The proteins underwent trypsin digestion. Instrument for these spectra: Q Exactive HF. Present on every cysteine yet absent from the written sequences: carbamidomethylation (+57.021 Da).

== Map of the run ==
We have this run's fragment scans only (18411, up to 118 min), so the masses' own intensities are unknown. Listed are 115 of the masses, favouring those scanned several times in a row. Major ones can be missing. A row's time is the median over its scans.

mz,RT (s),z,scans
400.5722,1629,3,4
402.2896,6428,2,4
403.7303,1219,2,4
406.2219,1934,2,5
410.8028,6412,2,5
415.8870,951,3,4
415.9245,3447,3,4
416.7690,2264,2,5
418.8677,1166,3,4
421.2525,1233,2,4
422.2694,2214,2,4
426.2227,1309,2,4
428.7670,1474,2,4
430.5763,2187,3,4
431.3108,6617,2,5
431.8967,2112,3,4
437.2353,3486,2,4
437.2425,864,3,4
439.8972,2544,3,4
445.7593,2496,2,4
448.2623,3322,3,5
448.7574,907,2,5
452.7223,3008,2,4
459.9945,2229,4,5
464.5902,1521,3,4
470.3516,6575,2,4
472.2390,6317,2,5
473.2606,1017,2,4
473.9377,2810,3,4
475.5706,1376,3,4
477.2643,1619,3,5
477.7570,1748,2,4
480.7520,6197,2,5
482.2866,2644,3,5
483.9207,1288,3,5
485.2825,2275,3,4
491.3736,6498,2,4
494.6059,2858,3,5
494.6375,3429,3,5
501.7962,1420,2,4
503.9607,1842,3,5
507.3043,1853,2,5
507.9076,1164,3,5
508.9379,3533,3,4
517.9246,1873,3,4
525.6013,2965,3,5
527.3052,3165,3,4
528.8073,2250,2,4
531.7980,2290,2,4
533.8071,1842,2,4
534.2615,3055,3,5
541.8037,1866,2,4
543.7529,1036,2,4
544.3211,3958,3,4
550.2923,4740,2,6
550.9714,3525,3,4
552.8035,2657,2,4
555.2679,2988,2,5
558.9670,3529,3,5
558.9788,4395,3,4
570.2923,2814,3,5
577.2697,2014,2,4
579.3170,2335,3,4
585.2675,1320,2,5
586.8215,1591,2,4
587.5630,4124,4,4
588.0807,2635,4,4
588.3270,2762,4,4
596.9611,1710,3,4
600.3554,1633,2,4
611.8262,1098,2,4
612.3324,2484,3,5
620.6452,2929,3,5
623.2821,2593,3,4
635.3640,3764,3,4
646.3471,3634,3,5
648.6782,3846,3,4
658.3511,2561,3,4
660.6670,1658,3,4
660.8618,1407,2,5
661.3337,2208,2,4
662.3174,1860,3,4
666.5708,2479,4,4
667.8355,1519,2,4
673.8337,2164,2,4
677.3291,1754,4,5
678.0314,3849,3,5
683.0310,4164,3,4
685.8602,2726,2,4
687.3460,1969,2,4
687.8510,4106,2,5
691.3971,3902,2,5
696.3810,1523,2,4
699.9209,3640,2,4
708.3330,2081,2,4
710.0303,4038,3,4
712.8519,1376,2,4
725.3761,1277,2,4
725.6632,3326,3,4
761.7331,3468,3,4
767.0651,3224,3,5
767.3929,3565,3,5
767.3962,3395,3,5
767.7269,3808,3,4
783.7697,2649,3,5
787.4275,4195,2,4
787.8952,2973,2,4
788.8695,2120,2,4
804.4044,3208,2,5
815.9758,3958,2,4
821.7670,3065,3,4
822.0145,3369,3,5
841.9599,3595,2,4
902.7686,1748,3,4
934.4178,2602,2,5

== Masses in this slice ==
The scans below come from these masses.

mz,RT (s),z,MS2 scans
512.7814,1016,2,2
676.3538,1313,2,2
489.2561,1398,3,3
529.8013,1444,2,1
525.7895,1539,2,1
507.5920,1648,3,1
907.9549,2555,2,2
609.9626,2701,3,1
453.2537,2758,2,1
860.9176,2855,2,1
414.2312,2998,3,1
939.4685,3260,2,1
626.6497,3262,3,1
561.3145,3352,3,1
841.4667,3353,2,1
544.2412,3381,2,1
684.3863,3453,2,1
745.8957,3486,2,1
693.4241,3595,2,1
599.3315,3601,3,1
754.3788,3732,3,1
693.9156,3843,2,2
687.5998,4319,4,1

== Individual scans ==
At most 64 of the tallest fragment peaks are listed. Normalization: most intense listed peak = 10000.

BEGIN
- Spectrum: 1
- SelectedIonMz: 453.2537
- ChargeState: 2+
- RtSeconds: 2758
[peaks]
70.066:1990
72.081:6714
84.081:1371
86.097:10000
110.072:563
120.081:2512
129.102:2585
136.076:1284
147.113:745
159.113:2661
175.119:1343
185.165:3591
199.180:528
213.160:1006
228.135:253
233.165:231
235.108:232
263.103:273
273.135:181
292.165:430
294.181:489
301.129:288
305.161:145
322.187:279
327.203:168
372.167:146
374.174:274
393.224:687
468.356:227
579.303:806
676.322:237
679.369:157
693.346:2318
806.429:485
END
Assigned peaks:
* 175.119 = y1+ +R
* 322.187 = y2+ +F
* 393.224 = y3+ +A
* 579.303 = y4+ +W
* 693.346 = y5+ +N
* 806.429 = y6+ +L
* 213.160 = b2+ +VL
* 327.203 = b3+ +N
* 305.161 = y2-NH3+
* 676.322 = y5-NH3+
* 185.165 = a2+
* 228.135 = internal LN
* 273.135 = internal NW-CO
* 301.129 = internal NW
* 372.167 = internal NWA
* 72.081 = V immonium
* 86.097 = L/I immonium
* 120.081 = F immonium
Call: VLNWAFR
Match confidence: very strong, 99%
Other possibilities: -

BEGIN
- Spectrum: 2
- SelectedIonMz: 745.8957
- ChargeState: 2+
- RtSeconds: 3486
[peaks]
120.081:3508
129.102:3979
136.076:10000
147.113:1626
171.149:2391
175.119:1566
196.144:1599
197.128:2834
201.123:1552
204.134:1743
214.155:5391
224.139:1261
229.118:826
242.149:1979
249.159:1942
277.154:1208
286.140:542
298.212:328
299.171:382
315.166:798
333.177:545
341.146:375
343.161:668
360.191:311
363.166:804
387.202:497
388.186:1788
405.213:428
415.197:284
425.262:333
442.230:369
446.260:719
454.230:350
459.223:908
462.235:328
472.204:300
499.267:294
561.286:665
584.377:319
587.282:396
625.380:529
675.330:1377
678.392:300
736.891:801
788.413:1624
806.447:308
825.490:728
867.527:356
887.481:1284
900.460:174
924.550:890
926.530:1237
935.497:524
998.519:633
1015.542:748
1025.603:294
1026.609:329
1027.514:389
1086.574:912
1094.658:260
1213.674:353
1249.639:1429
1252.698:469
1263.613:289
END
Assigned peaks:
* 147.113 = y1+ +K
* 204.134 = y2+ +G
* 333.177 = y3+ +E
* 446.260 = y4+ +L
* 561.286 = y5+ +D
* 675.330 = y6+ +N
* 788.413 = y7+ +I
* 887.481 = y8+ +V
* 1015.542 = y9+ +Q
* 1086.574 = y10+ +A
* 1249.639 = y11+ +Y
* 242.149 = b2+ +QI
* 405.213 = b3+ +Y
* 129.102 = y1-H2O+
* 315.166 = y3-H2O+
* 998.519 = y9-NH3+
* 499.267 = y9-H2O++
* 224.139 = b2-H2O+
* 387.202 = b3-H2O+
* 388.186 = b3-NH3+
* 459.223 = b4-NH3+
* 587.282 = b5-NH3+
* 1027.514 = b9-H2O+
* 214.155 = a2+
* 736.891 = prec-H2O++
* 201.123 = internal DL-CO
* 229.118 = internal DL
* 249.159 = internal IY-CO
* 277.154 = internal IY
* 299.171 = internal AQV
* 343.161 = internal IND
* 363.166 = internal YAQ
* 442.230 = internal VIND
* 462.235 = internal YAQV
* 472.204 = internal NDLE
* 136.076 = Y immonium
Call: QIYAQVINDLEGK
Match confidence: very strong, 99%
Other possibilities: -

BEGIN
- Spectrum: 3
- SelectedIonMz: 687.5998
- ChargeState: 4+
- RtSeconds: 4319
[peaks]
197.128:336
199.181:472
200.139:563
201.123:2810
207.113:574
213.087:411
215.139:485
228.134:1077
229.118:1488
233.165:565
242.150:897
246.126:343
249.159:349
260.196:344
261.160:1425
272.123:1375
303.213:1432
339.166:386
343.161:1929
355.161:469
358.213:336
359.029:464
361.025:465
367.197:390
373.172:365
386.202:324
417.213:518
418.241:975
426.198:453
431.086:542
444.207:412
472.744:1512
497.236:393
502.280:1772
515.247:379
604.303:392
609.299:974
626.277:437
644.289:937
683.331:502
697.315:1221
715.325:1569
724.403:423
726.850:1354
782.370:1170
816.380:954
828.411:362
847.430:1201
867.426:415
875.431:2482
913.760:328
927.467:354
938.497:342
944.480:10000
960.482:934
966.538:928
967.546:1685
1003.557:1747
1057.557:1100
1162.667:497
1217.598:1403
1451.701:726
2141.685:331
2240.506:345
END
Assigned peaks:
* 303.213 = y2+ +RK
* 418.241 = y3+ +D
* 604.303 = y5+ +AD
* 847.430 = y8+ +GSV
* 944.480 = y9+ +P
* 472.744 = y9++
* 1057.557 = y10+ +I
* 1217.598 = y11+ +C
* 609.299 = y11++
* 1451.701 = y13+ +SF
* 875.431 = y16++ +GLQ
* 960.482 = y18++ +GI
* 373.172 = b4+
* 444.207 = b5+ +A
* 515.247 = b6+ +A
* 644.289 = b7+ +E
* 715.325 = b8+ +A
* 828.411 = b9+ +I
* 927.467 = y9-NH3+
* 355.161 = b4-H2O+
* 426.198 = b5-H2O+
* 497.236 = b6-H2O+
* 626.277 = b7-H2O+
* 697.315 = b8-H2O+
* 867.426 = b10-H2O+
* 683.331 = prec-NH3++++
* 228.134 = internal GIG
* 242.150 = internal LQ
* 272.123 = internal AAE
* 343.161 = internal AAEA
* 386.202 = internal GLQS
Call: TAAEAAEAIGIGLQSFCIPGSVADDRK
Match confidence: very strong, 99%
Other possibilities: -

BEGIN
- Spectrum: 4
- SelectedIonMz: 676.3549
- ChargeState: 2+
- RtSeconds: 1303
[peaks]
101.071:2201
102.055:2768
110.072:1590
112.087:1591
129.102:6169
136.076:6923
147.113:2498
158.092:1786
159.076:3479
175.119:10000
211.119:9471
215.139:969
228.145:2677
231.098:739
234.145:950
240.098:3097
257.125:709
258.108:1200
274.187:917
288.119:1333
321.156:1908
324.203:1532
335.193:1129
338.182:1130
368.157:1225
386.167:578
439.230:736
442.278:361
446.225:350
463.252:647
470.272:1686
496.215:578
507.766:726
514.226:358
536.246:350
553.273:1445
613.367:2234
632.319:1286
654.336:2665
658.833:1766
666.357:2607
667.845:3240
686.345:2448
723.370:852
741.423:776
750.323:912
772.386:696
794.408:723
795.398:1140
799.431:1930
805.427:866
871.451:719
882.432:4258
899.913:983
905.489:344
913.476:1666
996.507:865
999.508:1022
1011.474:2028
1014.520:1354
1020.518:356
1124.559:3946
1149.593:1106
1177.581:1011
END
Assigned peaks:
* 175.119 = y1+ +R
* 338.182 = y2+ +Y
* 439.230 = y3+ +T
* 553.273 = y4+ +N
* 666.357 = y5+ +I
* 795.398 = y6+ +E
* 882.432 = y7+ +S
* 1011.474 = y8+ +E
* 1124.559 = y9+ +L
* 228.145 = b2+ +AR
* 470.272 = b4+ +LE
* 686.345 = b6+ +SE
* 799.431 = b7+ +I
* 913.476 = b8+ +N
* 1014.520 = b9+ +T
* 507.766 = b9++
* 1177.581 = b10+ +Y
* 158.092 = y1-NH3+
* 321.156 = y2-NH3+
* 536.246 = y4-NH3+
* 632.319 = y10-NH3++
* 211.119 = b2-NH3+
* 324.203 = b3-NH3+
* 996.507 = b9-H2O+
* 442.278 = a4+
* 1149.593 = a10+
* 667.845 = prec-NH3++
* 102.055 = E immonium
* 112.087 = R-NH3 immonium
* 136.076 = Y immonium
Call: ARLESEINTYR
Match confidence: very strong, 99%
Other possibilities: -
Apparently also in the isolation window: SAELNKEVSSSTAM[Oxidation]IQTSK, 3+, precursor 676.34. Ions: y1+ 147.113, b2+ 159.076, y2+ 234.145, b3+ 288.119, y3+ 335.193, y4+ 463.252, y6+ 723.370, b7+ 772.386, y7+ 794.408, b8+ 871.451

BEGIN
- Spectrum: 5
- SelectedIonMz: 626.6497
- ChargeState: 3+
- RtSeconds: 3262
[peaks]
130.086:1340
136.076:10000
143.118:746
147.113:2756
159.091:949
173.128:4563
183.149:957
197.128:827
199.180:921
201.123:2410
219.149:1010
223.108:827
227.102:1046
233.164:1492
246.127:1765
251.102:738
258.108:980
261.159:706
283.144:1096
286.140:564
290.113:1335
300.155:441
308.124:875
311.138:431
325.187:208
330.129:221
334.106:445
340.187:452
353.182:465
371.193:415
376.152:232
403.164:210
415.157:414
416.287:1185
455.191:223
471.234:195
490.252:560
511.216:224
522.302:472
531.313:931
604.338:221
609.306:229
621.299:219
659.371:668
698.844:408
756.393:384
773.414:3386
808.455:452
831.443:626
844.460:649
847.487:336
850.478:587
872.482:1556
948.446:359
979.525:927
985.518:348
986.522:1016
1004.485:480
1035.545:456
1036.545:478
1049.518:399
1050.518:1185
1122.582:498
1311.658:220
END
Assigned peaks:
* 147.113 = y1+ +K
* 416.287 = y4+ +GIV
* 531.313 = y5+ +D
* 659.371 = y6+ +Q
* 773.414 = y7+ +N
* 872.482 = y8+ +V
* 1035.545 = y9+ +Y
* 1122.582 = y10+ +S
* 308.124 = b3+ +GSY
* 455.191 = b4+ +F
* 130.086 = y1-NH3+
* 756.393 = y7-NH3+
* 290.113 = b3-H2O+
* 173.128 = internal LS-CO
* 201.123 = internal LS
* 223.108 = internal SY-CO
* 233.164 = internal FL-CO
* 251.102 = internal SY
* 261.159 = internal FL
* 283.144 = internal YF-CO
* 286.140 = internal DGI
* 311.138 = internal YF
* 415.157 = internal NQDG
* 136.076 = Y immonium
* 1036.545 = y9+ iso1
Call: GSYFLSTSYVNQDGIVK
Match confidence: very strong, 99%
Other possibilities: -

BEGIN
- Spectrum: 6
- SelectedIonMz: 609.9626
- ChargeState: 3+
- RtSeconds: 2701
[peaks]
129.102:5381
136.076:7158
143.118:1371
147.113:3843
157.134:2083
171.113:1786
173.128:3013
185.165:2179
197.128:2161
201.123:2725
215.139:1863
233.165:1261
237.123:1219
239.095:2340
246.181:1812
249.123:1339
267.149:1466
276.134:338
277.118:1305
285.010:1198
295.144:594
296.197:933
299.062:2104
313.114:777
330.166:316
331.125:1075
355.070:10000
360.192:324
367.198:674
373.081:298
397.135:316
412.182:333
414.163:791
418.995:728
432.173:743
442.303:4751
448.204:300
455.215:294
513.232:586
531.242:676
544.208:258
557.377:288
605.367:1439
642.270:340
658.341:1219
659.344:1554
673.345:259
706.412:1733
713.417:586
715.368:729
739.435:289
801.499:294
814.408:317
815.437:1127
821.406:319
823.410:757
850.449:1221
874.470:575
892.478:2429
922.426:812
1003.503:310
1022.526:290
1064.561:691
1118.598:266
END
Assigned peaks:
* 147.113 = y1+ +K
* 246.181 = y2+ +V
* 173.128 = y3++ +V
* 442.303 = y4+ +P
* 605.367 = y5+ +Y
* 706.412 = y6+ +T
* 892.478 = y8+ +GE
* 331.125 = b3+ +TND
* 432.173 = b4+ +T
* 531.242 = b5+ +V
* 129.102 = y1-H2O+
* 874.470 = y8-H2O+
* 1003.503 = y9-H2O+
* 313.114 = b3-H2O+
* 414.163 = b4-H2O+
* 513.232 = b5-H2O+
* 642.270 = b6-H2O+
* 296.197 = internal PVV
* 330.166 = internal TVE
* 360.192 = internal YPV
* 136.076 = Y immonium
Call: TNDTVEFEGETYPVVK
Match confidence: very strong, 99%
Other possibilities: -

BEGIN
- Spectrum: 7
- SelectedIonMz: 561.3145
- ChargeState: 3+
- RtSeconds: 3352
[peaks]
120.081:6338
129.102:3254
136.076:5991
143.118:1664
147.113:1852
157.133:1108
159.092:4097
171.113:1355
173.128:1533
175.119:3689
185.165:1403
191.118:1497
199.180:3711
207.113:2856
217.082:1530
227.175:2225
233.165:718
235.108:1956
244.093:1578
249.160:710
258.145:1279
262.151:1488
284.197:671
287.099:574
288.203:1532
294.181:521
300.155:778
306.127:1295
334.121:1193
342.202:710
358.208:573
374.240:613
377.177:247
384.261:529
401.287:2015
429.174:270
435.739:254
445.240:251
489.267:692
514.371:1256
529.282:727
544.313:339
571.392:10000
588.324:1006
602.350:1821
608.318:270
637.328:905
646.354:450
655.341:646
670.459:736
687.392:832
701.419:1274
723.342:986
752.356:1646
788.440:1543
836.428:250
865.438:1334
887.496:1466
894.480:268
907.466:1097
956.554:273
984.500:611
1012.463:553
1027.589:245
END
Assigned peaks:
* 175.119 = y1+ +R
* 288.203 = y2+ +L
* 401.287 = y3+ +L
* 514.371 = y4+ +L
* 571.392 = y5+ +G
* 670.459 = y6+ +V
* 956.554 = y9+ +GDN
* 1027.589 = y10+ +A
* 227.175 = b2+ +IL
* 342.202 = b3+ +D
* 655.341 = b6+ +QGQ
* 1012.463 = b10+
* 384.261 = y3-NH3+
* 637.328 = b6-H2O+
* 199.180 = a2+
* 244.093 = internal AGD
* 284.197 = internal GLL
* 287.099 = internal GDN
* 429.174 = internal DQGQ
Call: ILDQGQAGDNVGLLLR
Match confidence: very strong, 99%
Other possibilities: -

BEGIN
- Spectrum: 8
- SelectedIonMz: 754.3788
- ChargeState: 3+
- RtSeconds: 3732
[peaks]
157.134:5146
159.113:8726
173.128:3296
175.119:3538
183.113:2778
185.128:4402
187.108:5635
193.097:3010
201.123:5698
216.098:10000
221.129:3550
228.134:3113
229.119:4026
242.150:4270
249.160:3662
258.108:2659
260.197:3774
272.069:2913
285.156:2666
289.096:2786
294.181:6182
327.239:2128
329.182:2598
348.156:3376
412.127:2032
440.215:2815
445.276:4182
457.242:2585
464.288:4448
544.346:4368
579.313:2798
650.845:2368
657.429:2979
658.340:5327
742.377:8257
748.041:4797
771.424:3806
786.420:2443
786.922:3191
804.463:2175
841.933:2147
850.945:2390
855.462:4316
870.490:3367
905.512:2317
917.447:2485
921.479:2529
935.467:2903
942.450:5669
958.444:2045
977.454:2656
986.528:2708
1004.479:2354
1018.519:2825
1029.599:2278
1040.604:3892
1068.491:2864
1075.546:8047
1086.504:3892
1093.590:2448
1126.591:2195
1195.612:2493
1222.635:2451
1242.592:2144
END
Assigned peaks:
* 294.181 = y2+ +FK
* 464.288 = y4+ +GI
* 579.313 = y5+ +D
* 742.377 = y6+ +Y
* 855.462 = y7+ +I
* 1018.519 = y8+ +Y
* 1075.546 = y9+ +G
* 187.108 = b2+ +SV
* 958.444 = b9+
* 1086.504 = b10+ +Q
* 1242.592 = b12+ +VG
* 1068.491 = b10-H2O+
* 159.113 = a2+
* 748.041 = prec-H2O+++
* 285.156 = internal QVG
* 440.215 = internal YIY
Call: SVVGHPM[Oxidation]FSQVGYIYDGIFK with an M+1 precursor
Match confidence: very strong, 99%
Other possibilities: -

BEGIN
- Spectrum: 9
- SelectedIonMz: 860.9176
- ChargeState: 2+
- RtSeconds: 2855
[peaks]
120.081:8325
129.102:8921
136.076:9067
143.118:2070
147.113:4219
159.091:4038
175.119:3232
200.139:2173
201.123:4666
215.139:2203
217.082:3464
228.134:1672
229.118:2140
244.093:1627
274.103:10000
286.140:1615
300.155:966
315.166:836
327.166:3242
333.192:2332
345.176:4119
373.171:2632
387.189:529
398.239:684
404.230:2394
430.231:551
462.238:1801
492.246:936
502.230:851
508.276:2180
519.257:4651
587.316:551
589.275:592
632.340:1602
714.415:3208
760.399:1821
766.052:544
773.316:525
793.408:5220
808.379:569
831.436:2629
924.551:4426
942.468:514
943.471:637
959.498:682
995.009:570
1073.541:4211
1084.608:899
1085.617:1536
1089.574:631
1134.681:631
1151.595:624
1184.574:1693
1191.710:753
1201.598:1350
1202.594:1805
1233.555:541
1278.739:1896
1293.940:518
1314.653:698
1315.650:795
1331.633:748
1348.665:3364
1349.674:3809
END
Assigned peaks:
* 147.113 = y1+ +K
* 333.192 = y2+ +W
* 404.230 = y3+ +A
* 519.257 = y4+ +D
* 632.340 = y5+ +I
* 760.399 = y6+ +Q
* 831.436 = y7+ +A
* 959.498 = y8+ +Q
* 1073.541 = y9+ +N
* 1201.598 = y10+ +Q
* 1348.665 = y11+ +F
* 217.082 = b2+ +TD
* 274.103 = b3+ +G
* 373.171 = b4+ +V
* 129.102 = y1-H2O+
* 942.468 = y8-NH3+
* 1331.633 = y11-NH3+
* 502.230 = b5-H2O+
* 1184.574 = b11-H2O+
* 345.176 = a4+
* 201.123 = internal ID-CO
* 229.118 = internal ID
* 300.155 = internal IDA
* 120.081 = F immonium
* 159.091 = W immonium
* 1202.594 = y10+ iso1
* 1349.674 = y11+ iso1
Call: TDGVFQNQAQIDAWK
Match confidence: very strong, 99%
Other possibilities: -

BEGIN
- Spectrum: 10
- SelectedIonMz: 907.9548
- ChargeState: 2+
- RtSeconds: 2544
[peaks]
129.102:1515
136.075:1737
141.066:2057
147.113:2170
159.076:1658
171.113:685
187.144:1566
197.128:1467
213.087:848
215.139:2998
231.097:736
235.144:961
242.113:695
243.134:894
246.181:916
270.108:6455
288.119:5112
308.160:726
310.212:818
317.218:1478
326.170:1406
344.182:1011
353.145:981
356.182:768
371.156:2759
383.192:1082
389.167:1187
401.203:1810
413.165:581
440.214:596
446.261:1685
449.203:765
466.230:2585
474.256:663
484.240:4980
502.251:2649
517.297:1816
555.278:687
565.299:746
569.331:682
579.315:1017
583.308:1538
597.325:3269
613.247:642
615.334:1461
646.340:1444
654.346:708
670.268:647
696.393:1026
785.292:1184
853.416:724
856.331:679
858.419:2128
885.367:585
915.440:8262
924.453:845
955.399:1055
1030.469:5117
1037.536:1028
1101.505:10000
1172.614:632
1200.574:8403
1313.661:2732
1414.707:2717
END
Assigned peaks:
* 147.113 = y1+ +K
* 583.308 = b5+
* 654.346 = b6+ +A
* 915.440 = b8+ +NF
* 129.102 = y1-H2O+
* 565.299 = b5-H2O+
Call: KDPEIANFLNEM[Oxidation]FTK with an M+2 precursor
Match confidence: weak, 45%
Other possibilities: -

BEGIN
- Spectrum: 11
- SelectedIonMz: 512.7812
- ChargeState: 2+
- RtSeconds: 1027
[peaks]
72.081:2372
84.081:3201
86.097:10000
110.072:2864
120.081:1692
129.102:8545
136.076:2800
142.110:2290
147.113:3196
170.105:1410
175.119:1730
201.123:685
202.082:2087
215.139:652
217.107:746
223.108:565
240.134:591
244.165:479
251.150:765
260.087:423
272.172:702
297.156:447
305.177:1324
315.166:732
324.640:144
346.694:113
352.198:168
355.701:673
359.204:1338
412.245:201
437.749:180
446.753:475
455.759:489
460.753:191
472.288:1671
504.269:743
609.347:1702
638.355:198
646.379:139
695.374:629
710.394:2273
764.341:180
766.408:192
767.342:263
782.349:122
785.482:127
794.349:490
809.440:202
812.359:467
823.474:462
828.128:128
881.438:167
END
Assigned peaks:
* 175.119 = y1+ +R
* 272.172 = y2+ +P
* 359.204 = y3+ +S
* 472.288 = y4+ +L
* 609.347 = y5+ +H
* 305.177 = y5++
* 710.394 = y6+ +T
* 355.701 = y6++
* 823.474 = y7+ +L
* 412.245 = y7++
* 455.759 = y8++ +S
* 202.082 = b2+ +NS
* 315.166 = b3+ +L
* 346.694 = y6-H2O++
* 446.753 = y8-H2O++
* 297.156 = b3-H2O+
* 504.269 = prec-NH3++
* 201.123 = internal SL
* 215.139 = internal LT
* 251.150 = internal HL
* 352.198 = internal LTH
* 86.097 = L/I immonium
* 110.072 = H immonium
Call: NSLTHLSPR
Match confidence: very strong, 99%
Other possibilities: -

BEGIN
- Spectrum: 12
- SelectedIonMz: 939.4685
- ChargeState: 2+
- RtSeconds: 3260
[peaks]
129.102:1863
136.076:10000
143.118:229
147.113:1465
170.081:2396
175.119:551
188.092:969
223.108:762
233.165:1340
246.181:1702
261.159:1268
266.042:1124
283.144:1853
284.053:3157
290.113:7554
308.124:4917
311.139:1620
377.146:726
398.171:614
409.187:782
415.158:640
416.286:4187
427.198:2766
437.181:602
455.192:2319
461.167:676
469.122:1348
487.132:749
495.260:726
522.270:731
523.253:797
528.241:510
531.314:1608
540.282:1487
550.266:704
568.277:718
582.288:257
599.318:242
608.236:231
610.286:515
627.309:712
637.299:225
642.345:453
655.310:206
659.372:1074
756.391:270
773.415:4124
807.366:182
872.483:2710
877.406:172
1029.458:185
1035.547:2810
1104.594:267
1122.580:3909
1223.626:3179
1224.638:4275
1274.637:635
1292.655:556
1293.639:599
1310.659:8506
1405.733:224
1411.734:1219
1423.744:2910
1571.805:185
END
The same neutral mass as scan 5, at another charge and at about the same time. The peaks in common include that scan's y1+, y4+, y5+, y6+, y7+, y8+, y9+ and y10+.
Assigned peaks:
* 147.113 = y1+ +K
* 246.181 = y2+ +V
* 416.286 = y4+ +GI
* 531.314 = y5+ +D
* 659.372 = y6+ +Q
* 773.415 = y7+ +N
* 872.483 = y8+ +V
* 1035.547 = y9+ +Y
* 1122.580 = y10+ +S
* 1223.626 = y11+ +T
* 1310.659 = y12+ +S
* 1423.744 = y13+ +L
* 308.124 = b3+ +GSY
* 455.192 = b4+ +F
* 568.277 = b5+ +L
* 655.310 = b6+ +S
* 129.102 = y1-H2O+
* 642.345 = y6-NH3+
* 756.391 = y7-NH3+
* 1292.655 = y12-H2O+
* 1293.639 = y12-NH3+
* 1405.733 = y13-H2O+
* 290.113 = b3-H2O+
* 437.181 = b4-H2O+
* 550.266 = b5-H2O+
* 637.299 = b6-H2O+
* 427.198 = a4+
* 540.282 = a5+
* 627.309 = a6+
* 233.165 = internal FL-CO
* 261.159 = internal FL
* 283.144 = internal YF-CO
* 311.139 = internal YF
* 398.171 = internal SYF
* 415.158 = internal NQDG
* 136.076 = Y immonium
* 1224.638 = y11+ iso1
Call: GSYFLSTSYVNQDGIVK
Match confidence: very strong, 99%
Other possibilities: -

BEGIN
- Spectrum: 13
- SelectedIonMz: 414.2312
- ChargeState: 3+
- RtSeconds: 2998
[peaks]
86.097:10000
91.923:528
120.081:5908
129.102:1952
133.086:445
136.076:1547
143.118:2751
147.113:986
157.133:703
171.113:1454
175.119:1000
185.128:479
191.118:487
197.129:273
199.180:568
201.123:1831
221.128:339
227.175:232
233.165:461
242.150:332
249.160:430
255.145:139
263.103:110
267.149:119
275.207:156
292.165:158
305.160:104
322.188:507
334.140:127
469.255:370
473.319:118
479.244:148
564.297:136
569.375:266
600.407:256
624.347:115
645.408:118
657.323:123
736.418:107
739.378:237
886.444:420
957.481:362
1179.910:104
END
Assigned peaks:
* 147.113 = y1+ +K
* 275.207 = y2+ +K
* 624.347 = y4+ +WY
* 739.378 = y5+ +D
* 886.444 = y6+ +F
* 957.481 = y7+ +A
* 479.244 = y7++
* 564.297 = y9++ +GL
* 171.113 = b2+ +LG
* 129.102 = y1-H2O+
* 143.118 = a2+
* 157.133 = internal LA-CO
* 185.128 = internal LA
* 242.150 = internal GLA
* 263.103 = internal FD
* 292.165 = internal YK
* 334.140 = internal AFD
* 86.097 = L/I immonium
* 120.081 = F immonium
* 136.076 = Y immonium
Call: LGLAFDWYKK
Match confidence: very strong, 99%
Other possibilities: -

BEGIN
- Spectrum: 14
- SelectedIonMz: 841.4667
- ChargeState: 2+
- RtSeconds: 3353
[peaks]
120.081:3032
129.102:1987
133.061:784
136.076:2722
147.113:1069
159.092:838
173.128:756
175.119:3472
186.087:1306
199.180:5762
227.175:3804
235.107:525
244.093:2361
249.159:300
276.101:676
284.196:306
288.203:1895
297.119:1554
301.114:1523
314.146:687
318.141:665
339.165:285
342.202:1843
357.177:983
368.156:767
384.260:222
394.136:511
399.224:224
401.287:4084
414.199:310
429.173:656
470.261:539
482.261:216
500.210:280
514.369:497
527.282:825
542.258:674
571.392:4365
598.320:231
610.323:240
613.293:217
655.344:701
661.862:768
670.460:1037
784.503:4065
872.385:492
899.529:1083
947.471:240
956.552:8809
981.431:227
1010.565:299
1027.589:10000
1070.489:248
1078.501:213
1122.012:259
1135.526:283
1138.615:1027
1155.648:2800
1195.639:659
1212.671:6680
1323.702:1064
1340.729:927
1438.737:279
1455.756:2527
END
The same neutral mass as scan 7, at another charge and at about the same time. The peaks in common include scan 7's y1+, y2+, y3+, y4+, y5+, y6+, y9+ and y10+.
Assigned peaks:
* 175.119 = y1+ +R
* 288.203 = y2+ +L
* 401.287 = y3+ +L
* 514.369 = y4+ +L
* 571.392 = y5+ +G
* 670.460 = y6+ +V
* 784.503 = y7+ +N
* 899.529 = y8+ +D
* 956.552 = y9+ +G
* 1027.589 = y10+ +A
* 1155.648 = y11+ +Q
* 1212.671 = y12+ +G
* 1340.729 = y13+ +Q
* 1455.756 = y14+ +D
* 227.175 = b2+ +IL
* 342.202 = b3+ +D
* 470.261 = b4+ +Q
* 527.282 = b5+ +G
* 655.344 = b6+ +Q
* 384.260 = y3-NH3+
* 1010.565 = y10-NH3+
* 1138.615 = y11-NH3+
* 1195.639 = y12-NH3+
* 598.320 = y12-NH3++
* 1323.702 = y13-NH3+
* 661.862 = y13-H2O++
* 1438.737 = y14-NH3+
* 199.180 = a2+
* 186.087 = internal QG
* 244.093 = internal DQ
* 284.196 = internal GLL
* 301.114 = internal DQG
* 314.146 = internal QGQ
* 357.177 = internal LDQ
* 414.199 = internal LDQG
* 429.173 = internal DQGQ
Call: ILDQGQAGDNVGLLLR
Match confidence: very strong, 99%
Other possibilities: -

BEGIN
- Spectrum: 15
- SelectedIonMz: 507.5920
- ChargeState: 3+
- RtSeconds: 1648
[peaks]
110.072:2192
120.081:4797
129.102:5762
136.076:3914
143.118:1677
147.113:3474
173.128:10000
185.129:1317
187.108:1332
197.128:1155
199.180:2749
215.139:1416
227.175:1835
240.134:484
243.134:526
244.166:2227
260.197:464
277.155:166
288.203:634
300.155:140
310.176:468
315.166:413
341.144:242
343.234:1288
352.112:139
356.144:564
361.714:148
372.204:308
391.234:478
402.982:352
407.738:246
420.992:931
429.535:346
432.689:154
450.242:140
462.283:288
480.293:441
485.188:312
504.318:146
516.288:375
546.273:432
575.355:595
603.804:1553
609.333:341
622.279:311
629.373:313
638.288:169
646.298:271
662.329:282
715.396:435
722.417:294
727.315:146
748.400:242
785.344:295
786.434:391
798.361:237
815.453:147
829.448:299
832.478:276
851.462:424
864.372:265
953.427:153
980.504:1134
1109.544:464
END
Assigned peaks:
* 147.113 = y1+ +K
* 343.234 = y3+ +PV
* 480.293 = y4+ +H
* 609.333 = y5+ +E
* 722.417 = y6+ +I
* 361.714 = y6++
* 851.462 = y7+ +E
* 980.504 = y8+ +E
* 1109.544 = y9+ +E
* 603.804 = y10++ +P
* 315.166 = b3+ +SLN
* 129.102 = y1-H2O+
* 462.283 = y4-H2O+
* 546.273 = y9-H2O++
* 173.128 = a2+
* 341.144 = internal NPE
* 356.144 = internal PEE
* 485.188 = internal PEEE
* 727.315 = internal PEEEIE
* 110.072 = H immonium
Call: SLNPEEEIEHPVK
Match confidence: very strong, 99%
Other possibilities: -

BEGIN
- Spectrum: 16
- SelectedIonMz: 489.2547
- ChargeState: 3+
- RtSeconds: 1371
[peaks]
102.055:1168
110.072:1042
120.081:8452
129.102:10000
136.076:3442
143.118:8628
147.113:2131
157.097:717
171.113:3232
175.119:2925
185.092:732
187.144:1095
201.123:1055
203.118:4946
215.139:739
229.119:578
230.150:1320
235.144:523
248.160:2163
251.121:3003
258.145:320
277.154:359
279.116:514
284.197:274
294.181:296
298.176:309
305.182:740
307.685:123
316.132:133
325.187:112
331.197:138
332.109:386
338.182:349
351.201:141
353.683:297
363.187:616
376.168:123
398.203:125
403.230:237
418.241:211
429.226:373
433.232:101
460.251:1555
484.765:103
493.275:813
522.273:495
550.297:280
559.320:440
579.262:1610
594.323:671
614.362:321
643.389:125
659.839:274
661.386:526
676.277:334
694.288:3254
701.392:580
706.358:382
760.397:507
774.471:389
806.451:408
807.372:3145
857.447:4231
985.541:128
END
Assigned peaks:
* 175.119 = y1+ +R
* 403.230 = y3+ +LD
* 460.251 = y4+ +G
* 559.320 = y5+ +V
* 760.397 = y7+ +SN
* 857.447 = y8+ +P
* 429.226 = y8++
* 985.541 = y9+ +K
* 493.275 = y9++
* 594.323 = y11++ +TT
* 659.839 = y12++ +M
* 279.116 = b2+ +FM
* 706.358 = b6+
* 353.683 = b6++
* 484.765 = y9-NH3++
* 251.121 = a2+
* 331.197 = internal TTK
* 398.203 = internal PSNV
* 120.081 = F immonium
Call: FMTTKPSNVGLDR
Match confidence: very strong, 99%
Other possibilities: -

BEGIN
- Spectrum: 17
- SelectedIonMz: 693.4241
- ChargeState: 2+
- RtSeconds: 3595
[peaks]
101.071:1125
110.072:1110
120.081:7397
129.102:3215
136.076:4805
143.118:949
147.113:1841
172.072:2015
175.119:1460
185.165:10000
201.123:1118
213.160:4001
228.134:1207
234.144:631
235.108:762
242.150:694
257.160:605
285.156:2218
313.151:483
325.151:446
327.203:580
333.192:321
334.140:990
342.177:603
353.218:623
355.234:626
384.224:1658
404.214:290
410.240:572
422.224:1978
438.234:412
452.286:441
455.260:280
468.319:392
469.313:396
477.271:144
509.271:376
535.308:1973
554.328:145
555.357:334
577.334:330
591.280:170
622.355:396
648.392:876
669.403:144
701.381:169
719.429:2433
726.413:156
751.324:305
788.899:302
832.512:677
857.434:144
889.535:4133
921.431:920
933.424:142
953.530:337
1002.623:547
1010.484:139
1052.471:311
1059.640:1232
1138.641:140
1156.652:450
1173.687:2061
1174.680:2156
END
Assigned peaks:
* 147.113 = y1+ +K
* 234.144 = y2+ +S
* 422.224 = y4+ +ST
* 535.308 = y5+ +L
* 648.392 = y6+ +I
* 719.429 = y7+ +A
* 832.512 = y8+ +I
* 889.535 = y9+ +G
* 1002.623 = y10+ +L
* 1059.640 = y11+ +G
* 1173.687 = y12+ +N
* 213.160 = b2+ +VI
* 327.203 = b3+ +N
* 384.224 = b4+ +G
* 554.328 = b6+ +LG
* 129.102 = y1-H2O+
* 404.214 = y4-H2O+
* 1156.652 = y12-NH3+
* 185.165 = a2+
* 172.072 = internal NG
* 201.123 = internal LS
* 228.134 = internal IN
* 242.150 = internal GIA
* 285.156 = internal ING
* 342.177 = internal NGLG
* 355.234 = internal LGIA
* 1174.680 = y12+ iso1
Call: VINGLGIAILSTSK
Match confidence: very strong, 99%
Other possibilities: -

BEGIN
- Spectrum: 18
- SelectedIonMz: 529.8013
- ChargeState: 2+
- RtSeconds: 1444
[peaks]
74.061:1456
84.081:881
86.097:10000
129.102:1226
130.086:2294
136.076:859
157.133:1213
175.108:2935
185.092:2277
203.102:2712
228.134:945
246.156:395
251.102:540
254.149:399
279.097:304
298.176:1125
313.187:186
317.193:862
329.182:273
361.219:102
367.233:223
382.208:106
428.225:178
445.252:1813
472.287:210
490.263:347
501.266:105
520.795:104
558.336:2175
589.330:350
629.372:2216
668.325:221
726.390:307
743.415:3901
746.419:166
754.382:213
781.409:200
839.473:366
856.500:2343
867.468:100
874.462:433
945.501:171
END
Assigned peaks:
* 246.156 = y2+ +AR
* 317.193 = y3+ +A
* 445.252 = y4+ +Q
* 558.336 = y5+ +L
* 629.372 = y6+ +A
* 743.415 = y7+ +N
* 856.500 = y8+ +L
* 203.102 = b2+ +TT
* 501.266 = b5+ +LNA
* 428.225 = y4-NH3+
* 726.390 = y7-NH3+
* 839.473 = y8-NH3+
* 185.092 = b2-H2O+
* 298.176 = b3-H2O+
* 74.061 = a1+
* 175.108 = a2+
* 520.795 = prec-H2O++
* 228.134 = internal LN
* 313.187 = internal ALQ
* 329.182 = internal TLN
* 86.097 = L/I immonium
Call: TTLNALQAAR
Match confidence: very strong, 99%
Other possibilities: -

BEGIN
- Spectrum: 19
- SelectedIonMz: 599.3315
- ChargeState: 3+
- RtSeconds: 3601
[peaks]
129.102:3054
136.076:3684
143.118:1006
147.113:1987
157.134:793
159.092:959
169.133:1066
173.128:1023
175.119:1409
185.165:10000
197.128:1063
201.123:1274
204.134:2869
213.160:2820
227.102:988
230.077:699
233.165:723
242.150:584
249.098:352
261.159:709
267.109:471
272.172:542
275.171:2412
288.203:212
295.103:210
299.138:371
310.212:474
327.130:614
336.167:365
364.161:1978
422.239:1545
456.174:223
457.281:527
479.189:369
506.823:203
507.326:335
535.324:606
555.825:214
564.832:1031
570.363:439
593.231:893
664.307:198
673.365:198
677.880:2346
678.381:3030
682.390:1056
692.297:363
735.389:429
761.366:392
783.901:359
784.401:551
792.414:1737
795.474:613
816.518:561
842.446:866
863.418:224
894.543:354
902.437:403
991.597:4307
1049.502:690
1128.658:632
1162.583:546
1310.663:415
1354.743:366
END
Assigned peaks:
* 147.113 = y1+ +K
* 204.134 = y2+ +G
* 275.171 = y3+ +A
* 422.239 = y4+ +F
* 535.324 = y5+ +L
* 682.390 = y6+ +F
* 795.474 = y7+ +I
* 894.543 = y8+ +V
* 991.597 = y9+ +P
* 1128.658 = y10+ +H
* 564.832 = y10++
* 1354.743 = y12+ +PE
* 677.880 = y12++
* 735.389 = y13++ +D
* 792.414 = y14++ +N
* 213.160 = b2+ +IV
* 902.437 = b8+
* 129.102 = y1-H2O+
* 783.901 = y14-NH3++
* 185.165 = a2+
* 169.133 = internal PV-CO
* 197.128 = internal PV
* 227.102 = internal PE
* 230.077 = internal ND
* 233.165 = internal IF-CO
* 249.098 = internal EH-H2O
* 261.159 = internal IF
* 267.109 = internal EH
* 310.212 = internal PVI
* 327.130 = internal NDP
* 364.161 = internal PEH
* 456.174 = internal NDPE
* 457.281 = internal PVIF
* 479.189 = internal DPEH
* 570.363 = internal PVIFL
* 673.365 = internal PEHPVI
* 678.381 = y12++ iso1
* 784.401 = y14-NH3++ iso1
Call: IVNDPEHPVIFLFAGK
Match confidence: very strong, 99%
Other possibilities: -

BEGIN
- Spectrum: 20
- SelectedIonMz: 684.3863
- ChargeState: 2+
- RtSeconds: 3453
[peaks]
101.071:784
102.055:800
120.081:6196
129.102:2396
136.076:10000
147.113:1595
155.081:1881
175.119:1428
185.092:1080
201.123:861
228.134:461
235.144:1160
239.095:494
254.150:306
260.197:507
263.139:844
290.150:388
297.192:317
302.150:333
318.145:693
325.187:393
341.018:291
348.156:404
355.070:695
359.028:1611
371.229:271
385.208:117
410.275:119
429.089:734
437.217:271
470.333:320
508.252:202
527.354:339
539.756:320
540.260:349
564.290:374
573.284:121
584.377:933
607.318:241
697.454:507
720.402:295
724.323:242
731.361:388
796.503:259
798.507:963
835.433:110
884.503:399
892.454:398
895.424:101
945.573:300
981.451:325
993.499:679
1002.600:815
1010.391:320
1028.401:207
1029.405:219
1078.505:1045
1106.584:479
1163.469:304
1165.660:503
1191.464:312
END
Assigned peaks:
* 147.113 = y1+ +K
* 260.197 = y2+ +I
* 470.333 = y4+ +PI
* 527.354 = y5+ +G
* 584.377 = y6+ +G
* 697.454 = y7+ +L
* 798.507 = y8+ +T
* 945.573 = y9+ +F
* 1002.600 = y10+ +G
* 1165.660 = y11+ +Y
* 129.102 = y1-H2O+
* 185.092 = b2-H2O+
* 348.156 = b3-H2O+
* 155.081 = internal GP
* 228.134 = internal LGG
* 325.187 = internal LGGP
* 120.081 = F immonium
* 136.076 = Y immonium
Call: TTYGFTLGGPIIK
Match confidence: very strong, 99%
Other possibilities: -

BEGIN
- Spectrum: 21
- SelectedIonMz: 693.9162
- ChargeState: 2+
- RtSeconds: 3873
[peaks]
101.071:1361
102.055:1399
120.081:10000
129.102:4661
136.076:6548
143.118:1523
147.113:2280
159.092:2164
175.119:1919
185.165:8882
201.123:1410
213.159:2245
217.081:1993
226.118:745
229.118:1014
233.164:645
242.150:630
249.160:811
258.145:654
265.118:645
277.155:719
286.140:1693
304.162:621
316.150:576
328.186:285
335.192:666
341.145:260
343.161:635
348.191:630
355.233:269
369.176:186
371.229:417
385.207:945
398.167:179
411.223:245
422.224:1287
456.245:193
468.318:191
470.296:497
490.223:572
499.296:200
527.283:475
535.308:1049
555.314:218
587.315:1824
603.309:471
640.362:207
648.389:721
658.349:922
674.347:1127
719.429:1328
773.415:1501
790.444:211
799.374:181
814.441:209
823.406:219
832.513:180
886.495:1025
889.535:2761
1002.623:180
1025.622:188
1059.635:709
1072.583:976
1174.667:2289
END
Against scan 17, the neutral mass is about 0.98 Da heavier. The peaks in common include that scan's y4+, y5+, y6+, y7+, y8+, y9+, y10+ and y11+. Moved by the same mass: scan 17's b3+ to 328.186, b4+ to 385.207, b6+ to 555.314, y12+ to 1174.667.
Assigned peaks:
* 147.113 = y1+ +K
* 335.192 = y3+ +TS
* 422.224 = y4+ +S
* 535.308 = y5+ +L
* 648.389 = y6+ +I
* 719.429 = y7+ +A
* 832.513 = y8+ +I
* 889.535 = y9+ +G
* 1002.623 = y10+ +L
* 1059.635 = y11+ +G
* 1174.667 = y12+ +N[Deamidated]
* 213.159 = b2+ +VI
* 328.186 = b3+ +N[Deamidated]
* 385.207 = b4+ +G
* 555.314 = b6+ +LG
* 129.102 = y1-H2O+
* 185.165 = a2+
* 242.150 = internal GIA
* 286.140 = internal IN[Deamidated]G
* 343.161 = internal N[Deamidated]GLG
* 355.233 = internal LGIA
Call: VIN[Deamidated]GLGIAILSTSK
Match confidence: very strong, 99%
Other possibilities: -

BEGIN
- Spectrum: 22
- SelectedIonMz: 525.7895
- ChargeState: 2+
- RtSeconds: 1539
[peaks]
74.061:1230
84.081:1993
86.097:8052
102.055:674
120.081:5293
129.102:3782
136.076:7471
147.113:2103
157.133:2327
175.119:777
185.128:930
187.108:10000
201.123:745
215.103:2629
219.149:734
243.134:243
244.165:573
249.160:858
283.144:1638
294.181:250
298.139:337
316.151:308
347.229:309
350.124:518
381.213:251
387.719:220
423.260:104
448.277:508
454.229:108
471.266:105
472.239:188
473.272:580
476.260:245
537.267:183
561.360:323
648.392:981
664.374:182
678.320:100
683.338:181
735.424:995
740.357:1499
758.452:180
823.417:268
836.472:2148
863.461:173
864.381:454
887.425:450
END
Assigned peaks:
* 147.113 = y1+ +K
* 347.229 = y3+ +TV
* 448.277 = y4+ +T
* 561.360 = y5+ +I
* 648.392 = y6+ +S
* 735.424 = y7+ +S
* 836.472 = y8+ +T
* 215.103 = b2+ +DV
* 316.151 = b3+ +T
* 129.102 = y1-H2O+
* 298.139 = b3-H2O+
* 187.108 = a2+
* 201.123 = internal VT
* 74.061 = T immonium
* 84.081 = K-NH3 immonium
* 86.097 = L/I immonium
Call: DVTSSITTVK
Match confidence: very strong, 99%
Other possibilities: -

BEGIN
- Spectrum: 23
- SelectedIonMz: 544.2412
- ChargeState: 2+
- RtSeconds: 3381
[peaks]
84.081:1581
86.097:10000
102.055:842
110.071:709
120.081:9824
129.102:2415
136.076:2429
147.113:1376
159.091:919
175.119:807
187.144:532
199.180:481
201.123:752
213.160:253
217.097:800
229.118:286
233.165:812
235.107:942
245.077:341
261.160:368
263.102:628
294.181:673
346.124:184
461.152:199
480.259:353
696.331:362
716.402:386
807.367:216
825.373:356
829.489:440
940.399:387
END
Assigned peaks:
* 147.113 = y1+ +K
* 294.181 = y2+ +F
* 480.259 = y3+ +W
* 696.331 = y5+ +TD
* 825.373 = y6+ +E
* 940.399 = y7+ +D
* 263.102 = b2+ +FD
* 129.102 = y1-H2O+
* 807.367 = y6-H2O+
* 235.107 = a2+
* 346.124 = internal DET
* 461.152 = internal DETD
* 84.081 = K-NH3 immonium
* 102.055 = E immonium
* 120.081 = F immonium
* 159.091 = W immonium
Call: FDETDWFK
Match confidence: very strong, 99%
Other possibilities: -

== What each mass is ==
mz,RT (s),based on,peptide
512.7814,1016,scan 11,NSLTHLSPR
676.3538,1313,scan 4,ARLESEINTYR
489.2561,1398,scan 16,FMTTKPSNVGLDR
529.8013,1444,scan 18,TTLNALQAAR
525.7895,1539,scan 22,DVTSSITTVK
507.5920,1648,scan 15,SLNPEEEIEHPVK
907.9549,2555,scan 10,KDPEIANFLNEM[Oxidation]FTK with an M+2 precursor (only a guess)
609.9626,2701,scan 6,TNDTVEFEGETYPVVK
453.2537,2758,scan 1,VLNWAFR
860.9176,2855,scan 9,TDGVFQNQAQIDAWK
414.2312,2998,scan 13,LGLAFDWYKK
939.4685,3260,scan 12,GSYFLSTSYVNQDGIVK
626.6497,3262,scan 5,GSYFLSTSYVNQDGIVK
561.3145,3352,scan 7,ILDQGQAGDNVGLLLR
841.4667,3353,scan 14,ILDQGQAGDNVGLLLR
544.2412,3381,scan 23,FDETDWFK
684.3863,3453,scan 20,TTYGFTLGGPIIK
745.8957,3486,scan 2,QIYAQVINDLEGK
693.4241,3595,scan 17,VINGLGIAILSTSK
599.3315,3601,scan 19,IVNDPEHPVIFLFAGK
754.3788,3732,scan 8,SVVGHPM[Oxidation]FSQVGYIYDGIFK with an M+1 precursor
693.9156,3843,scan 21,VIN[Deamidated]GLGIAILSTSK
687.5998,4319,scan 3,TAAEAAEAIGIGLQSFCIPGSVADDRK